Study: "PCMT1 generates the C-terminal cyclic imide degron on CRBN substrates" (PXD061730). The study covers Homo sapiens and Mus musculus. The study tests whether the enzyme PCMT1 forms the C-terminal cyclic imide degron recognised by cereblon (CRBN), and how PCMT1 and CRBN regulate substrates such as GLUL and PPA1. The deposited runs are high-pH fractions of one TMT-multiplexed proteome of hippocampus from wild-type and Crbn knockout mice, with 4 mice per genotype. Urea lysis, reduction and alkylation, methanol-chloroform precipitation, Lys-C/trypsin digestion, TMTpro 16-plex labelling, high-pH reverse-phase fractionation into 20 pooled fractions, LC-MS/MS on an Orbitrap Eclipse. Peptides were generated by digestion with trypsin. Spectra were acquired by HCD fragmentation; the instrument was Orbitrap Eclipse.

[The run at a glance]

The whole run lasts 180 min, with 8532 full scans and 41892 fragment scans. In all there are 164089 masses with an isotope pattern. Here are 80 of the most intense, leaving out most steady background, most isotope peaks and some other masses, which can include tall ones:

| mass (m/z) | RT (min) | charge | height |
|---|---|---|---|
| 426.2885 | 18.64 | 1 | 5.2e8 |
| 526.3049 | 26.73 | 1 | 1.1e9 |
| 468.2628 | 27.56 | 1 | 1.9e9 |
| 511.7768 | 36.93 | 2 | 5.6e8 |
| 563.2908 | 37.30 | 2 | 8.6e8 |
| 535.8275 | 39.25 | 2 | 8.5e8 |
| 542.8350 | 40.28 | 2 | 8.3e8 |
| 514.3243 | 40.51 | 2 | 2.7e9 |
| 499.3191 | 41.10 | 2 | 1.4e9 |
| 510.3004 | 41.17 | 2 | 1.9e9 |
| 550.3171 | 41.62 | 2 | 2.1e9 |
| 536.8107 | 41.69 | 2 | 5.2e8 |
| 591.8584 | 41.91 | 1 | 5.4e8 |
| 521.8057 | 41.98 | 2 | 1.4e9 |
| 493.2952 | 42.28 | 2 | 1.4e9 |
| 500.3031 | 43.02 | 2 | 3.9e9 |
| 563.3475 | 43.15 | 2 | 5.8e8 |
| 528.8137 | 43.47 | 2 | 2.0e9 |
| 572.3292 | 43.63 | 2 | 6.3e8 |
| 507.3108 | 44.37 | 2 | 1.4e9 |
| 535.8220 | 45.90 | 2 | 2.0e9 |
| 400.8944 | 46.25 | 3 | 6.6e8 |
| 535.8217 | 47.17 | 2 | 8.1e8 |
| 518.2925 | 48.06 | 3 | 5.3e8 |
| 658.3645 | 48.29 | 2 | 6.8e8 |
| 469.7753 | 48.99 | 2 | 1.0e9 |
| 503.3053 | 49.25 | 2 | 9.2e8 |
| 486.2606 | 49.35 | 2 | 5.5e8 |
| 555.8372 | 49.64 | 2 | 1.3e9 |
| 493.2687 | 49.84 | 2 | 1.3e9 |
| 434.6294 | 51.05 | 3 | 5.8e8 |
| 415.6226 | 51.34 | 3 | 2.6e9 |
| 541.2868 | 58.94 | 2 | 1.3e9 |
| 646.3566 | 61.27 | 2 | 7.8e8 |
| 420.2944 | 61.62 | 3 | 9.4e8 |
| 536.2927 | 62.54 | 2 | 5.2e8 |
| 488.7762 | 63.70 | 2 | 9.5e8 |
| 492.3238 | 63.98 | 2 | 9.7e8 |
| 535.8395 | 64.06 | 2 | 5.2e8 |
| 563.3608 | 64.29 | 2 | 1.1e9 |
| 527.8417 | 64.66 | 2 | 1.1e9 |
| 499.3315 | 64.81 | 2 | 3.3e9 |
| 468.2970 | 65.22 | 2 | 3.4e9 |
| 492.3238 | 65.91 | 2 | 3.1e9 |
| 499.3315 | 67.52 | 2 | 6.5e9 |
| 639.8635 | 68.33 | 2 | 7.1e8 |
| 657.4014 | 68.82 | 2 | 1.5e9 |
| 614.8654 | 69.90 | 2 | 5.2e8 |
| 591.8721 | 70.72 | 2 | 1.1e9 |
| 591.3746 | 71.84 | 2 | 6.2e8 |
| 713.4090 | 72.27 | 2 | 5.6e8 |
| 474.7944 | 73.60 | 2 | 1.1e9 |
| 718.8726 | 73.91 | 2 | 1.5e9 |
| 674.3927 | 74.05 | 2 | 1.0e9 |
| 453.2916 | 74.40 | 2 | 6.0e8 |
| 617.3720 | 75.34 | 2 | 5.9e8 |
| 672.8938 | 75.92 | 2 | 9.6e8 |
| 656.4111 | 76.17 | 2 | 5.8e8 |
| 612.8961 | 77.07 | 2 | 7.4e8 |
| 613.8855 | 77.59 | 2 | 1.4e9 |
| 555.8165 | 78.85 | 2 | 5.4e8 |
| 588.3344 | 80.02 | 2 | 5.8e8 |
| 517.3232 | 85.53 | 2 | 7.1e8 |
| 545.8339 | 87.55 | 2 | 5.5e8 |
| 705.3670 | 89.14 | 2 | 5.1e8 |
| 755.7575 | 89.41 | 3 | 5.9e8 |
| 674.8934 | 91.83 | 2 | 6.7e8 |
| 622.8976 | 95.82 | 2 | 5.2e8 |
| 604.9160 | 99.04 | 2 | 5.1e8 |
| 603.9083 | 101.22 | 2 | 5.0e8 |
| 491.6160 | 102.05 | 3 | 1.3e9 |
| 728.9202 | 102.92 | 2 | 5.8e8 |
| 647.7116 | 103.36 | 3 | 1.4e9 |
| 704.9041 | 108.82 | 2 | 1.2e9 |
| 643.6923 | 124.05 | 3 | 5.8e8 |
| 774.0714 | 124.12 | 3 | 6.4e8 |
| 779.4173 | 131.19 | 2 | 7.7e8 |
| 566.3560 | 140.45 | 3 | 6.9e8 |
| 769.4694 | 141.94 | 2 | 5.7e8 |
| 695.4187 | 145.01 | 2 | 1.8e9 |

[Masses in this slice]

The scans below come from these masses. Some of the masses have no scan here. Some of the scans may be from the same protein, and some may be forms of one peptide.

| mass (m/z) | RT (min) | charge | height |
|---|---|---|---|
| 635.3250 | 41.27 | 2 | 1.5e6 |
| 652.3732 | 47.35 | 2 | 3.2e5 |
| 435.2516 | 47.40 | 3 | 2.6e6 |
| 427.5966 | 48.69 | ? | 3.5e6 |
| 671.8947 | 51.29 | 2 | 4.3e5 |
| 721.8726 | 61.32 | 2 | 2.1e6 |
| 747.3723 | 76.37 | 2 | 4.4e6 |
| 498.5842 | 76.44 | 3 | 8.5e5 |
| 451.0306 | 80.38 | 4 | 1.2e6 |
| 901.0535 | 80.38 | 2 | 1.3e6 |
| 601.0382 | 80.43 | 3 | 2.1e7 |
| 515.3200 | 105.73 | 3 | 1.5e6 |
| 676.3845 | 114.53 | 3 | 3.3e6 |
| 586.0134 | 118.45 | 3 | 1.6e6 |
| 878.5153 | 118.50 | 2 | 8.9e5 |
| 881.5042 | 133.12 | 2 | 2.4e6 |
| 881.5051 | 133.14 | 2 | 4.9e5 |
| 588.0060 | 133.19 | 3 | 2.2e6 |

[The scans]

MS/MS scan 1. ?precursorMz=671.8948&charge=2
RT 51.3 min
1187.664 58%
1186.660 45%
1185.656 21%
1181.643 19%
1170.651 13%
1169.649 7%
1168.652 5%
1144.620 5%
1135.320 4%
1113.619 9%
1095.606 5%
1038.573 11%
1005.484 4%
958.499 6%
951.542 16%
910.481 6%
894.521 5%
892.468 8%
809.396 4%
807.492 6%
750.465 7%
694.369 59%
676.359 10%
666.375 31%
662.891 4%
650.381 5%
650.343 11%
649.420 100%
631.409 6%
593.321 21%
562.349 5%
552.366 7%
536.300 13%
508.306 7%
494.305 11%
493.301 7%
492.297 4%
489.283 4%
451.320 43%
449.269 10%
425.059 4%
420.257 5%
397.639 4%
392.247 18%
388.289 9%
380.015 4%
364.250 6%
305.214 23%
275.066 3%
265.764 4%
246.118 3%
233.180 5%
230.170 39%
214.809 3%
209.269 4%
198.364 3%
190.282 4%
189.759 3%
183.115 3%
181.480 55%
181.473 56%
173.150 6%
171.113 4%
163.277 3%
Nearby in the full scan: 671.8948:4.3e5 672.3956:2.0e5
Labelled peaks: {"451.32": "y1", "552.37": "y2", "649.42": "y3", "750.47": "y4", "807.49": "y5", "894.52": "y6", "951.54": "y7", "392.25": "b1", "449.27": "b2", "536.30": "b3", "593.32": "b4", "694.37": "b5", "892.47": "b7", "631.41": "y3-H2O", "676.36": "b5-H2O", "364.25": "a1", "508.31": "a3", "666.38": "a5", "662.89": "p-H2O++", "305.21": "intact tag"}
Call: [+304.2071]-SGSGTPTK[+304.2071] (very strong)
Protein: Fibroblast growth factor 13 (Fgf13, P70377)

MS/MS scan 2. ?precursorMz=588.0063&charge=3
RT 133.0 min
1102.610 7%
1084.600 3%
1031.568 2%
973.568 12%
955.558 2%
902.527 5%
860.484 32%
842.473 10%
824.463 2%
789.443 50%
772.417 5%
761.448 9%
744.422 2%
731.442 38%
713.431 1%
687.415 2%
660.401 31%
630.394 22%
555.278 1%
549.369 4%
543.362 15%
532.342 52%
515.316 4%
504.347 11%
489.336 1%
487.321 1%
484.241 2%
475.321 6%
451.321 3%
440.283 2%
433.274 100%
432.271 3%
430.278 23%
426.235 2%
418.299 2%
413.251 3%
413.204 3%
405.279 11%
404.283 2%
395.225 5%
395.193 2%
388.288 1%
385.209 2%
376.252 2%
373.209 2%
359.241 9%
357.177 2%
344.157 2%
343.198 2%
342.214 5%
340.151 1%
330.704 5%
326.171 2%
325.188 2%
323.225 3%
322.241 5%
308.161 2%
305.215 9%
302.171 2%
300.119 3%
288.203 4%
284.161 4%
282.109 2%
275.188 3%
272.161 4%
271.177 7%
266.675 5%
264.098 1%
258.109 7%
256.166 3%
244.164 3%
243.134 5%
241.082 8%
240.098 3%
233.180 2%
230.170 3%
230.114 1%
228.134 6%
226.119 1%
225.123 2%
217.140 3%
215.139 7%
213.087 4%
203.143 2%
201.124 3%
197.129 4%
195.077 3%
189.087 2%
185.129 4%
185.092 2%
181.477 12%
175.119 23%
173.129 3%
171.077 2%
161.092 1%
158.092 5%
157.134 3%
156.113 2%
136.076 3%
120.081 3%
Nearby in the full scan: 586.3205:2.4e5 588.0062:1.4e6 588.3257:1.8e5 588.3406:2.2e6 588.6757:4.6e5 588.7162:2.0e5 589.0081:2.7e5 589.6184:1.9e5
Labelled peaks: {"175.12": "y1", "288.20": "y2", "359.24": "y3", "430.28": "y4", "543.36": "y5", "630.39": "y6", "731.44": "y7", "860.48": "y8", "973.57": "y9", "1102.61": "y10", "433.27": "b1", "532.34": "b2", "660.40": "b3", "789.44": "b4", "902.53": "b5", "1031.57": "b6", "158.09": "y1-NH3", "271.18": "y2-NH3", "342.21": "y3-NH3", "413.25": "y4-NH3", "713.43": "y7-H2O", "842.47": "y8-H2O", "955.56": "y9-H2O", "1084.60": "y10-H2O", "515.32": "b2-NH3", "772.42": "b4-NH3", "405.28": "a1", "504.35": "a2", "761.45": "a4", "157.13": "internal LA-CO", "161.09": "internal TS-CO", "171.08": "internal TS-H2O", "173.13": "internal SL-CO", "185.13": "internal LA", "189.09": "internal TS", "201.12": "internal SL", "215.14": "internal EL-CO", "225.12": "internal EL-H2O", "228.13": "internal VQ", "230.11": "internal QE-CO", "240.10": "internal QE-H2O", "243.13": "internal EL", "256.17": "internal LAA", "258.11": "internal QE", "272.16": "internal SLA", "284.16": "internal TSL-H2O", "302.17": "internal TSL", "343.20": "internal SLAA", "357.18": "internal VQE", "373.21": "internal TSLA", "305.22": "intact tag"}
Call: [+304.2071]-QVQELETSLAALR (very strong)
Protein: Golgin subfamily A member 2 (Golga2, Q921M4)

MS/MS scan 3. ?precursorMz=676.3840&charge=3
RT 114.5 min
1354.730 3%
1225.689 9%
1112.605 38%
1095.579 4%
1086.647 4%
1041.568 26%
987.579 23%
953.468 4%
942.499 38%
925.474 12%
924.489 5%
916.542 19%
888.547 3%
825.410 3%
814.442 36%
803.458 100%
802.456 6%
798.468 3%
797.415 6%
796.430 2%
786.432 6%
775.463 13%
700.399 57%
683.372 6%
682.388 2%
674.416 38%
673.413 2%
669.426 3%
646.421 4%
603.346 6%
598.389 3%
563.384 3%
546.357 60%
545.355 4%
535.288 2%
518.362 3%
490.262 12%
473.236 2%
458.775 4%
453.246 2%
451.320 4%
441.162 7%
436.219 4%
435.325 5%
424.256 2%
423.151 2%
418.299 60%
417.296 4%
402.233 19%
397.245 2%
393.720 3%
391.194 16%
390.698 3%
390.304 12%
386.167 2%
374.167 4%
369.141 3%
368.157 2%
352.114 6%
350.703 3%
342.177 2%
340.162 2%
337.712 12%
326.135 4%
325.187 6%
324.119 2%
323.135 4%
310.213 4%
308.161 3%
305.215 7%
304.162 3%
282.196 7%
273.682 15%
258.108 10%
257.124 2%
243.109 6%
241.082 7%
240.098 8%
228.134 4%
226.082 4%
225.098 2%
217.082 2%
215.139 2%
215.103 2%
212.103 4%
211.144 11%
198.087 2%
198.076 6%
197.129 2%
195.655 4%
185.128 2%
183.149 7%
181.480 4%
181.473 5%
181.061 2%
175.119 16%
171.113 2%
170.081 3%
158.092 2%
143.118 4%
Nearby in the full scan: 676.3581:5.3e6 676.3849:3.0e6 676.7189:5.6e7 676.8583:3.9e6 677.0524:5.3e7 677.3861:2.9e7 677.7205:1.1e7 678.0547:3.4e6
Labelled peaks: none
Call: unassigned

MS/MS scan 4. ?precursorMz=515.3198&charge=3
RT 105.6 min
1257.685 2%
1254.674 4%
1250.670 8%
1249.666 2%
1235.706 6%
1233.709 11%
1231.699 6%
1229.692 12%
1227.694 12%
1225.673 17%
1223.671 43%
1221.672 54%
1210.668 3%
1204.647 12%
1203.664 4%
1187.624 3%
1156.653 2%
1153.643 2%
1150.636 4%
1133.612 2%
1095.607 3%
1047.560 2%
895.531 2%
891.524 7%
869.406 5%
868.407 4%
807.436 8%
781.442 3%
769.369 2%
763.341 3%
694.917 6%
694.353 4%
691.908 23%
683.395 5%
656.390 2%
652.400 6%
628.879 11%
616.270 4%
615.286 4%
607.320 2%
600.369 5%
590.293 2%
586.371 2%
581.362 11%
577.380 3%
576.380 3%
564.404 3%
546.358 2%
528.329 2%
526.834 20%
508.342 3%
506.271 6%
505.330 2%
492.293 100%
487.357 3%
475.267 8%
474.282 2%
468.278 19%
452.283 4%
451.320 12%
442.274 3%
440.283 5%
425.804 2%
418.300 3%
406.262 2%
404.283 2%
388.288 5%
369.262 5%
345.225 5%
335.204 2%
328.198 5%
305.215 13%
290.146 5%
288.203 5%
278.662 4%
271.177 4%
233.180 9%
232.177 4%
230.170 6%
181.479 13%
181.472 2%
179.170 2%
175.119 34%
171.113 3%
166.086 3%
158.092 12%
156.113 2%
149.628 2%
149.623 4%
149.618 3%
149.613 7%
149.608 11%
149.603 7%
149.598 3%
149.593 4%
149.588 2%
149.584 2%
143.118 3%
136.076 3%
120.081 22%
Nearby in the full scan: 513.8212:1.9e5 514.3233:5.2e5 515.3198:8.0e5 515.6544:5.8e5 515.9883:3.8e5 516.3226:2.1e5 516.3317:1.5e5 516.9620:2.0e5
Labelled peaks: {"175.12": "y1", "288.20": "y2", "345.23": "y3", "492.29": "y4", "607.32": "y5", "694.35": "y6", "807.44": "y7", "369.26": "b1++", "425.80": "b2++", "526.83": "b4++", "600.37": "b5++", "628.88": "b6++", "158.09": "y1-NH3", "271.18": "y2-NH3", "328.20": "y3-NH3", "474.28": "y4-H2O", "475.27": "y4-NH3", "590.29": "y5-NH3", "120.08": "imm. F", "305.22": "intact tag"}
Call: [+304.2071]-K[+304.2071]LSDFGIR (very strong)
Protein: SUMO-activating enzyme subunit 2 (Uba2, Q9Z1F9)

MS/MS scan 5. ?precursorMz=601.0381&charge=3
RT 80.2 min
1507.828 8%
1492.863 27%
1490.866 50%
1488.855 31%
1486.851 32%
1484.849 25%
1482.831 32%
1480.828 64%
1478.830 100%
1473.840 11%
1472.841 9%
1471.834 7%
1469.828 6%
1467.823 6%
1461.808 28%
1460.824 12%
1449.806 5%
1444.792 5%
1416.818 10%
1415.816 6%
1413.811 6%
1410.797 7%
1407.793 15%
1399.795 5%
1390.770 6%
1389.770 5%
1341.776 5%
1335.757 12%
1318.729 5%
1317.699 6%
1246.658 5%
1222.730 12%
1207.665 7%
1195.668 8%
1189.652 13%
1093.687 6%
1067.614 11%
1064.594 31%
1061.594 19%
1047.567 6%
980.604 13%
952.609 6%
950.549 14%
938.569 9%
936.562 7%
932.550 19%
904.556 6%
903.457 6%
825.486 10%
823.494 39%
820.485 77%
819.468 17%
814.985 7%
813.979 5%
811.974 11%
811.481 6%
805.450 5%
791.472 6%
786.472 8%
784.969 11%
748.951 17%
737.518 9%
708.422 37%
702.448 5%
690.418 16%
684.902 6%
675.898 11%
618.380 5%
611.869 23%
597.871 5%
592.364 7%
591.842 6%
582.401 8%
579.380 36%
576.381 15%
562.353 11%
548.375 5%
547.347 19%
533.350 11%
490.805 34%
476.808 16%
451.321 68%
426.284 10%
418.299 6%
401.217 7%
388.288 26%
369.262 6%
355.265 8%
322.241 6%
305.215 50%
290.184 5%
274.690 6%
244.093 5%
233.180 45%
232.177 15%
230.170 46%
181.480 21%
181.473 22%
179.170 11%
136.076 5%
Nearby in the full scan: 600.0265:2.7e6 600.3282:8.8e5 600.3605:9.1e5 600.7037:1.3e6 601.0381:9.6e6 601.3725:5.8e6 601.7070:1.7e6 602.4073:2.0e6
Labelled peaks: {"451.32": "y1", "579.38": "y2", "708.42": "y3", "950.55": "y5", "1064.59": "y6", "737.52": "b1", "369.26": "b1++", "426.28": "b2++", "980.60": "b3", "490.81": "b3++", "1093.69": "b4", "547.35": "b4++", "1222.73": "b5", "611.87": "b5++", "675.90": "b6++", "562.35": "y2-NH3", "690.42": "y3-H2O", "1047.57": "y6-NH3", "952.61": "a3", "305.22": "intact tag"}
Call: [+304.2071]-K[+304.2071]NELEQK[+304.2071] (very strong)
Protein: 26S proteasome non-ATPase regulatory subunit 14 (Psmd14, O35593)

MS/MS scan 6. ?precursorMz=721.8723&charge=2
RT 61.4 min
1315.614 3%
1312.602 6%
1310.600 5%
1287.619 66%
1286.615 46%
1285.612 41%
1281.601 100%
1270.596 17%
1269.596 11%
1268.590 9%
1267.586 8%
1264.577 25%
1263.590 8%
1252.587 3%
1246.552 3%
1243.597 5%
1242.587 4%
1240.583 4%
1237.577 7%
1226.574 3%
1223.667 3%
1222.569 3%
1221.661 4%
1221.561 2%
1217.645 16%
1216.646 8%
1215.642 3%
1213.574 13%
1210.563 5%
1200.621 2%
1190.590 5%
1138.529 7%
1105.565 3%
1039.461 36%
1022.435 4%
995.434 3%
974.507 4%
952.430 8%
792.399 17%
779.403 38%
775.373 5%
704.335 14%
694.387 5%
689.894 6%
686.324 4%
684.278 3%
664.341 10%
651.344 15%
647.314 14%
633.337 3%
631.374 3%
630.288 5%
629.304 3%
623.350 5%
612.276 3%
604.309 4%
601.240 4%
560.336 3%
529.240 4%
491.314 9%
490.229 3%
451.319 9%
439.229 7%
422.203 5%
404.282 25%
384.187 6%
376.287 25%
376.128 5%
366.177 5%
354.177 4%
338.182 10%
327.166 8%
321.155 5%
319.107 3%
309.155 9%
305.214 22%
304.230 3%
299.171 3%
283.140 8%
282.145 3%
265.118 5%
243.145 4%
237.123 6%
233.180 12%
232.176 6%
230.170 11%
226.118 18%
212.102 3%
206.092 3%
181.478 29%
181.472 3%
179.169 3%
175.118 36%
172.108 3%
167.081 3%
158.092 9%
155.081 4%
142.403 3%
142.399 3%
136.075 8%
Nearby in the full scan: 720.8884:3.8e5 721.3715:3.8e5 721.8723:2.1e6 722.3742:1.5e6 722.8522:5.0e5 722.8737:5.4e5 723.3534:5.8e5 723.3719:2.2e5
Labelled peaks: {"175.12": "y1", "338.18": "y2", "439.23": "y3", "664.34": "y5", "792.40": "y7", "952.43": "y8", "1039.46": "y9", "404.28": "b1", "491.31": "b2", "651.34": "b3", "779.40": "b5", "1105.57": "b8", "158.09": "y1-NH3", "321.16": "y2-NH3", "422.20": "y3-NH3", "647.31": "y5-NH3", "704.34": "y6-NH3", "775.37": "y7-NH3", "1022.44": "y9-NH3", "633.34": "b3-H2O", "376.29": "a1", "623.35": "a3", "226.12": "internal AGP", "283.14": "internal GPQ", "309.16": "internal PQT-H2O", "319.11": "internal SC[+57.0215]A", "327.17": "internal PQT", "354.18": "internal AGPQ", "376.13": "internal SC[+57.0215]AG", "384.19": "internal GPQT", "490.23": "internal PQTY", "136.08": "imm. Y", "305.21": "intact tag"}
Call: [+304.2071]-VSC[+57.0215]AGPQTYR (very strong)
Protein: Zinc finger RNA binding protein 2 (Zfr2, E9Q5M4)

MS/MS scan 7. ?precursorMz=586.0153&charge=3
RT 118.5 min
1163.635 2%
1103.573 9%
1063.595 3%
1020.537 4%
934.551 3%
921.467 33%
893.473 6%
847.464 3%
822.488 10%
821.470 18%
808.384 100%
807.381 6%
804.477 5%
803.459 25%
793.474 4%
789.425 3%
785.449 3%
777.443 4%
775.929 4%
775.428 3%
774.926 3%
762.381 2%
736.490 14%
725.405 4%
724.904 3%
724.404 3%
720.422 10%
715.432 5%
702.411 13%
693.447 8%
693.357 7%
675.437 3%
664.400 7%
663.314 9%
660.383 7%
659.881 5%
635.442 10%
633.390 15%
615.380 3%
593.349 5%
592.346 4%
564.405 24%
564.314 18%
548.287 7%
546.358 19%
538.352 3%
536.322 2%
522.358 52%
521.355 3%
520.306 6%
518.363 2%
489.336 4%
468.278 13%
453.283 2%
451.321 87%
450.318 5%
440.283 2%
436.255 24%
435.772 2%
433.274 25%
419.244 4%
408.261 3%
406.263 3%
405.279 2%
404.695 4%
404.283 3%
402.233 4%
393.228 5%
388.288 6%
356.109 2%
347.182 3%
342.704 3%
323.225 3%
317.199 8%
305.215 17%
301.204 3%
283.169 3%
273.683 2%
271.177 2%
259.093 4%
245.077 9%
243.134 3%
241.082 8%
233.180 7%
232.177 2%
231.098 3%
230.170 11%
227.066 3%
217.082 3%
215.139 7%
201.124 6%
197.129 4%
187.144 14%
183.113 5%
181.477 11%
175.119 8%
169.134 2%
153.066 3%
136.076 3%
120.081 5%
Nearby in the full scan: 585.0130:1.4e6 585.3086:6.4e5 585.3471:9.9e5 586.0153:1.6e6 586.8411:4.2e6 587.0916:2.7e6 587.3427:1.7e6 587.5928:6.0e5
Labelled peaks: {"451.32": "y1", "564.41": "y2", "693.45": "y3", "822.49": "y4", "433.27": "b1", "546.36": "b2", "633.39": "b3", "720.42": "b4", "821.47": "b5", "934.55": "b6", "1063.60": "b7", "675.44": "y3-H2O", "804.48": "y4-H2O", "615.38": "b3-H2O", "702.41": "b4-H2O", "803.46": "b5-H2O", "405.28": "a1", "518.36": "a2", "793.47": "a5", "305.22": "intact tag"}
Call: [+304.2071]-QLSSTIEELK[+304.2071] (very strong)
Protein: Golgin subfamily A member 2 (Golga2, Q921M4)

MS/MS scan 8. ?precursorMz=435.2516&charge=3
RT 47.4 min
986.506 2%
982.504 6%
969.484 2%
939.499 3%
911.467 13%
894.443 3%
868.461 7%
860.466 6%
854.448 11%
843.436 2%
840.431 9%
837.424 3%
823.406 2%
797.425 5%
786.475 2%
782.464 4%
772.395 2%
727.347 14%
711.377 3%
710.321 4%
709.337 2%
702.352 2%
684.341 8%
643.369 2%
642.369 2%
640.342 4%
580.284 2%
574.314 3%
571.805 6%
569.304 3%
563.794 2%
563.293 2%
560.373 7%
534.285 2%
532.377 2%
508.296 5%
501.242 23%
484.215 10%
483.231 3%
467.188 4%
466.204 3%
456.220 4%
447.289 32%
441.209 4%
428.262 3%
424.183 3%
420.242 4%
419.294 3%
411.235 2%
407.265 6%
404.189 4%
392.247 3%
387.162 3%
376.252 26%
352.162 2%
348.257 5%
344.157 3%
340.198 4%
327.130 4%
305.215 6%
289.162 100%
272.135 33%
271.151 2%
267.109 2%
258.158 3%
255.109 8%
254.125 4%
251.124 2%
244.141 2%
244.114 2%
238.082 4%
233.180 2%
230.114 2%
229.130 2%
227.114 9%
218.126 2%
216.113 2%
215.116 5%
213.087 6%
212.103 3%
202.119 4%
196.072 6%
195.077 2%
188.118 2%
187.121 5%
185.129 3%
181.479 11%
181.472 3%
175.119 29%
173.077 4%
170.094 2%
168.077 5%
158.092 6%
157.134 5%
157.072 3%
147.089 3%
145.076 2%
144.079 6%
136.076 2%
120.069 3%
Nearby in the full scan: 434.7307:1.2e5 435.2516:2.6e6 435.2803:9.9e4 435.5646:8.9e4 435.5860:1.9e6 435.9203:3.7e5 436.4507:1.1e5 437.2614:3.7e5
Labelled peaks: {"175.12": "y1", "289.16": "y2", "404.19": "y3", "501.24": "y4", "251.12": "y4++", "376.25": "b1", "447.29": "b2", "560.37": "b3", "508.30": "b7++", "158.09": "y1-NH3", "271.15": "y2-H2O", "272.14": "y2-NH3", "387.16": "y3-NH3", "483.23": "y4-H2O", "484.22": "y4-NH3", "727.35": "y6-NH3", "840.43": "y7-NH3", "911.47": "y8-NH3", "786.48": "b5-NH3", "348.26": "a1", "419.29": "a2", "532.38": "a3", "157.13": "internal AL-CO", "185.13": "internal AL", "213.09": "internal PD", "244.14": "internal SR", "327.13": "internal PDN", "428.26": "internal ALSR", "456.22": "internal SRPD", "305.22": "intact tag"}
Call: [+304.2071]-AALSRPDNR (very strong)
Protein: E3 ubiquitin-protein ligase UBR3 (Ubr3, Q5U430)

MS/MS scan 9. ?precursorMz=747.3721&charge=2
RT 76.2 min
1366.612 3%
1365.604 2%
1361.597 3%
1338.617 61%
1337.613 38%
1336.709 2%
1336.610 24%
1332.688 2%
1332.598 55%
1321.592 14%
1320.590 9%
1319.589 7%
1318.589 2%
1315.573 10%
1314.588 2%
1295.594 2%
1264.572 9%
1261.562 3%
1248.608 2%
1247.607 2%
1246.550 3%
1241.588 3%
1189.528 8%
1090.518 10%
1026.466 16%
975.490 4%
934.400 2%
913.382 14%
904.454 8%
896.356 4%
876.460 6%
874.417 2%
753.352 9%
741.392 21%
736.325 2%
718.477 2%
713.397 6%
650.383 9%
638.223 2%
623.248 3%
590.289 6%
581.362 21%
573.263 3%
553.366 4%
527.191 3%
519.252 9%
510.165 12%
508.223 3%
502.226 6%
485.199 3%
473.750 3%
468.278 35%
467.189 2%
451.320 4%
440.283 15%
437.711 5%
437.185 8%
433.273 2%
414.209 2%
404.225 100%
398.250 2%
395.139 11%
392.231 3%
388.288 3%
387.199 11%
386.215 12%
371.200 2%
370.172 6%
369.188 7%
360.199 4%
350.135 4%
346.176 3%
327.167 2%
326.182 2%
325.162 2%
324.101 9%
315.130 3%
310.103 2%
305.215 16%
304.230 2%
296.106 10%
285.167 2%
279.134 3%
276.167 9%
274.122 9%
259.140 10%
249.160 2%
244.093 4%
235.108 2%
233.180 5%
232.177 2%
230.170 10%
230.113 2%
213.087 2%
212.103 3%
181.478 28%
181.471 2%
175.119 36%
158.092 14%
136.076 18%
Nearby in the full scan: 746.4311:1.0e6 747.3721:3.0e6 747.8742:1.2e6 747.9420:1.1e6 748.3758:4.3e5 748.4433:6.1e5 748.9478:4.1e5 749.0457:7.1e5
Labelled peaks: {"175.12": "y1", "276.17": "y2", "404.23": "y3", "519.25": "y4", "590.29": "y5", "753.35": "y6", "913.38": "y7", "1026.47": "y8", "468.28": "b1", "581.36": "b2", "741.39": "b3", "904.45": "b4", "975.49": "b5", "1090.52": "b6", "158.09": "y1-NH3", "259.14": "y2-NH3", "386.22": "y3-H2O", "387.20": "y3-NH3", "502.23": "y4-NH3", "573.26": "y5-NH3", "736.33": "y6-NH3", "896.36": "y7-NH3", "440.28": "a1", "553.37": "a2", "713.40": "a3", "876.46": "a4", "212.10": "internal QT-H2O", "230.11": "internal QT", "235.11": "internal YA", "244.09": "internal DQ", "274.12": "internal IC[+57.0215]", "296.11": "internal C[+57.0215]Y-CO", "315.13": "internal ADQ", "324.10": "internal C[+57.0215]Y", "350.14": "internal YAD", "395.14": "internal C[+57.0215]YA", "437.19": "internal IC[+57.0215]Y", "508.22": "internal IC[+57.0215]YA", "510.17": "internal C[+57.0215]YAD", "136.08": "imm. Y", "305.22": "intact tag"}
Call: [+304.2071]-YIC[+57.0215]YADQTR (very strong)
Protein: 5'-nucleotidase domain-containing protein 3 (Nt5dc3, Q3UHB1)

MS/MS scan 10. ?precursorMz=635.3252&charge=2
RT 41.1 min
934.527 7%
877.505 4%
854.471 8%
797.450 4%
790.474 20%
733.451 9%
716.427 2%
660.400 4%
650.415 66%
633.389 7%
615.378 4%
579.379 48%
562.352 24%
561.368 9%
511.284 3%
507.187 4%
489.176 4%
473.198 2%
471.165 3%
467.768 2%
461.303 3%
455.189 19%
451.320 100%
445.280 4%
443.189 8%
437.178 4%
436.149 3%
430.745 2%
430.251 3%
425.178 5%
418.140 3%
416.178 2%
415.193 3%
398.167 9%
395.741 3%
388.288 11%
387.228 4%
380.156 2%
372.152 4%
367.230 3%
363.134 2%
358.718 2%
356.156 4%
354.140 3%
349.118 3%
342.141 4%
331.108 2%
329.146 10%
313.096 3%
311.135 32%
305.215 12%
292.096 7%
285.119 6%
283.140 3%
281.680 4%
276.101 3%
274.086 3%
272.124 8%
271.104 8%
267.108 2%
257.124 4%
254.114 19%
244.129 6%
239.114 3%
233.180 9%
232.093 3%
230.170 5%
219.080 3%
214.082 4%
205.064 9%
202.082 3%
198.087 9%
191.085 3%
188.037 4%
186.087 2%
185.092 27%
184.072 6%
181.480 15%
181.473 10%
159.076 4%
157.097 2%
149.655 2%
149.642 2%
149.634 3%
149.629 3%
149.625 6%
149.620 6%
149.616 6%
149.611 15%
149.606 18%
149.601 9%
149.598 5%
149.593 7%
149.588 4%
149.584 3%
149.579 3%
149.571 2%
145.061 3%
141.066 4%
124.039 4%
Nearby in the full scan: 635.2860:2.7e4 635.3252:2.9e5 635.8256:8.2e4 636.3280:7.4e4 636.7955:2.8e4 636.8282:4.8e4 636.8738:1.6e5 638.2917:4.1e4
Labelled peaks: {"451.32": "y1", "579.38": "y2", "650.42": "y3", "797.45": "y4", "854.47": "y5", "185.09": "b2", "272.12": "b3", "329.15": "b4", "416.18": "b5", "473.20": "b6", "561.37": "y2-H2O", "562.35": "y2-NH3", "633.39": "y3-NH3", "733.45": "y4-CH4SO", "790.47": "y5-CH4SO", "877.51": "y6-CH4SO", "934.53": "y7-CH4SO", "254.11": "b3-H2O", "311.14": "b4-H2O", "398.17": "b5-H2O", "455.19": "b6-H2O", "157.10": "a2", "244.13": "a3", "141.07": "internal AS-H2O", "145.06": "internal SG", "159.08": "internal AS", "184.07": "internal GSG-H2O", "191.09": "internal M[+15.9949]A-CO", "202.08": "internal GSG", "205.06": "internal GM[+15.9949]", "214.08": "internal SGS-H2O", "219.08": "internal M[+15.9949]A", "232.09": "internal SGS", "274.09": "internal SGM[+15.9949]-H2O", "276.10": "internal GM[+15.9949]A", "292.10": "internal SGM[+15.9949]", "349.12": "internal GSGM[+15.9949]", "363.13": "internal SGM[+15.9949]A", "305.22": "intact tag"}
Call: [+42.0106]-AASGSGM[+15.9949]AQK[+304.2071] (very strong)
Protein: COP9 signalosome complex subunit 5 (Cops5, O35864)

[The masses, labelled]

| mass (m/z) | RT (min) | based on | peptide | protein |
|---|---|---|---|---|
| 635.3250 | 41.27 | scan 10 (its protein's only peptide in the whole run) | [+42.0106]-AASGSGM[+15.9949]AQK[+304.2071] | Cops5 (rests on one peptide) |
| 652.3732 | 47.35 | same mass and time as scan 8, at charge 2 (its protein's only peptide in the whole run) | [+304.2071]-AALSRPDNR | Ubr3 (rests on one peptide) |
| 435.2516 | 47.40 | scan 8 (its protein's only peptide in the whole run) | [+304.2071]-AALSRPDNR | Ubr3 (rests on one peptide) |
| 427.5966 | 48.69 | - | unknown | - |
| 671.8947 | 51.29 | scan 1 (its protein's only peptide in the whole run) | [+304.2071]-SGSGTPTK[+304.2071] | Fgf13 (rests on one peptide) |
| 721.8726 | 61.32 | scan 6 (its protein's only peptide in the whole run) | [+304.2071]-VSC[+57.0215]AGPQTYR | Zfr2 (rests on one peptide) |
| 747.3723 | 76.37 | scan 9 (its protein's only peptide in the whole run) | [+304.2071]-YIC[+57.0215]YADQTR | Nt5dc3 (rests on one peptide) |
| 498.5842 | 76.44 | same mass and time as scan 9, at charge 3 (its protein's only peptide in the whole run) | [+304.2071]-YIC[+57.0215]YADQTR | Nt5dc3 (rests on one peptide) |
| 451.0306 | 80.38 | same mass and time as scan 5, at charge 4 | [+304.2071]-K[+304.2071]NELEQK[+304.2071] | Psmd14 |
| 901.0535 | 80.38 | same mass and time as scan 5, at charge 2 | [+304.2071]-K[+304.2071]NELEQK[+304.2071] | Psmd14 |
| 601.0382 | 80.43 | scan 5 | [+304.2071]-K[+304.2071]NELEQK[+304.2071] | Psmd14 |
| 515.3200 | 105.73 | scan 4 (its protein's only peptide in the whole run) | [+304.2071]-K[+304.2071]LSDFGIR | Uba2 (rests on one peptide) |
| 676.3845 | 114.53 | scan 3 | unknown | - |
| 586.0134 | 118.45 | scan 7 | [+304.2071]-QLSSTIEELK[+304.2071] | Golga2 |
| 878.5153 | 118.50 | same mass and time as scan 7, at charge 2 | [+304.2071]-QLSSTIEELK[+304.2071] | Golga2 |
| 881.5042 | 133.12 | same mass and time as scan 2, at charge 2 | [+304.2071]-QVQELETSLAALR | Golga2 |
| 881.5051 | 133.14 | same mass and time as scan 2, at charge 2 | [+304.2071]-QVQELETSLAALR | Golga2 |
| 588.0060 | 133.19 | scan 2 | [+304.2071]-QVQELETSLAALR | Golga2 |

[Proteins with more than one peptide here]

- Scans 2 and 7: 2 peptides of Golgin subfamily A member 2 (Golga2, Q921M4). These scans cover residues 175-184 and 431-443 of its 999 residues.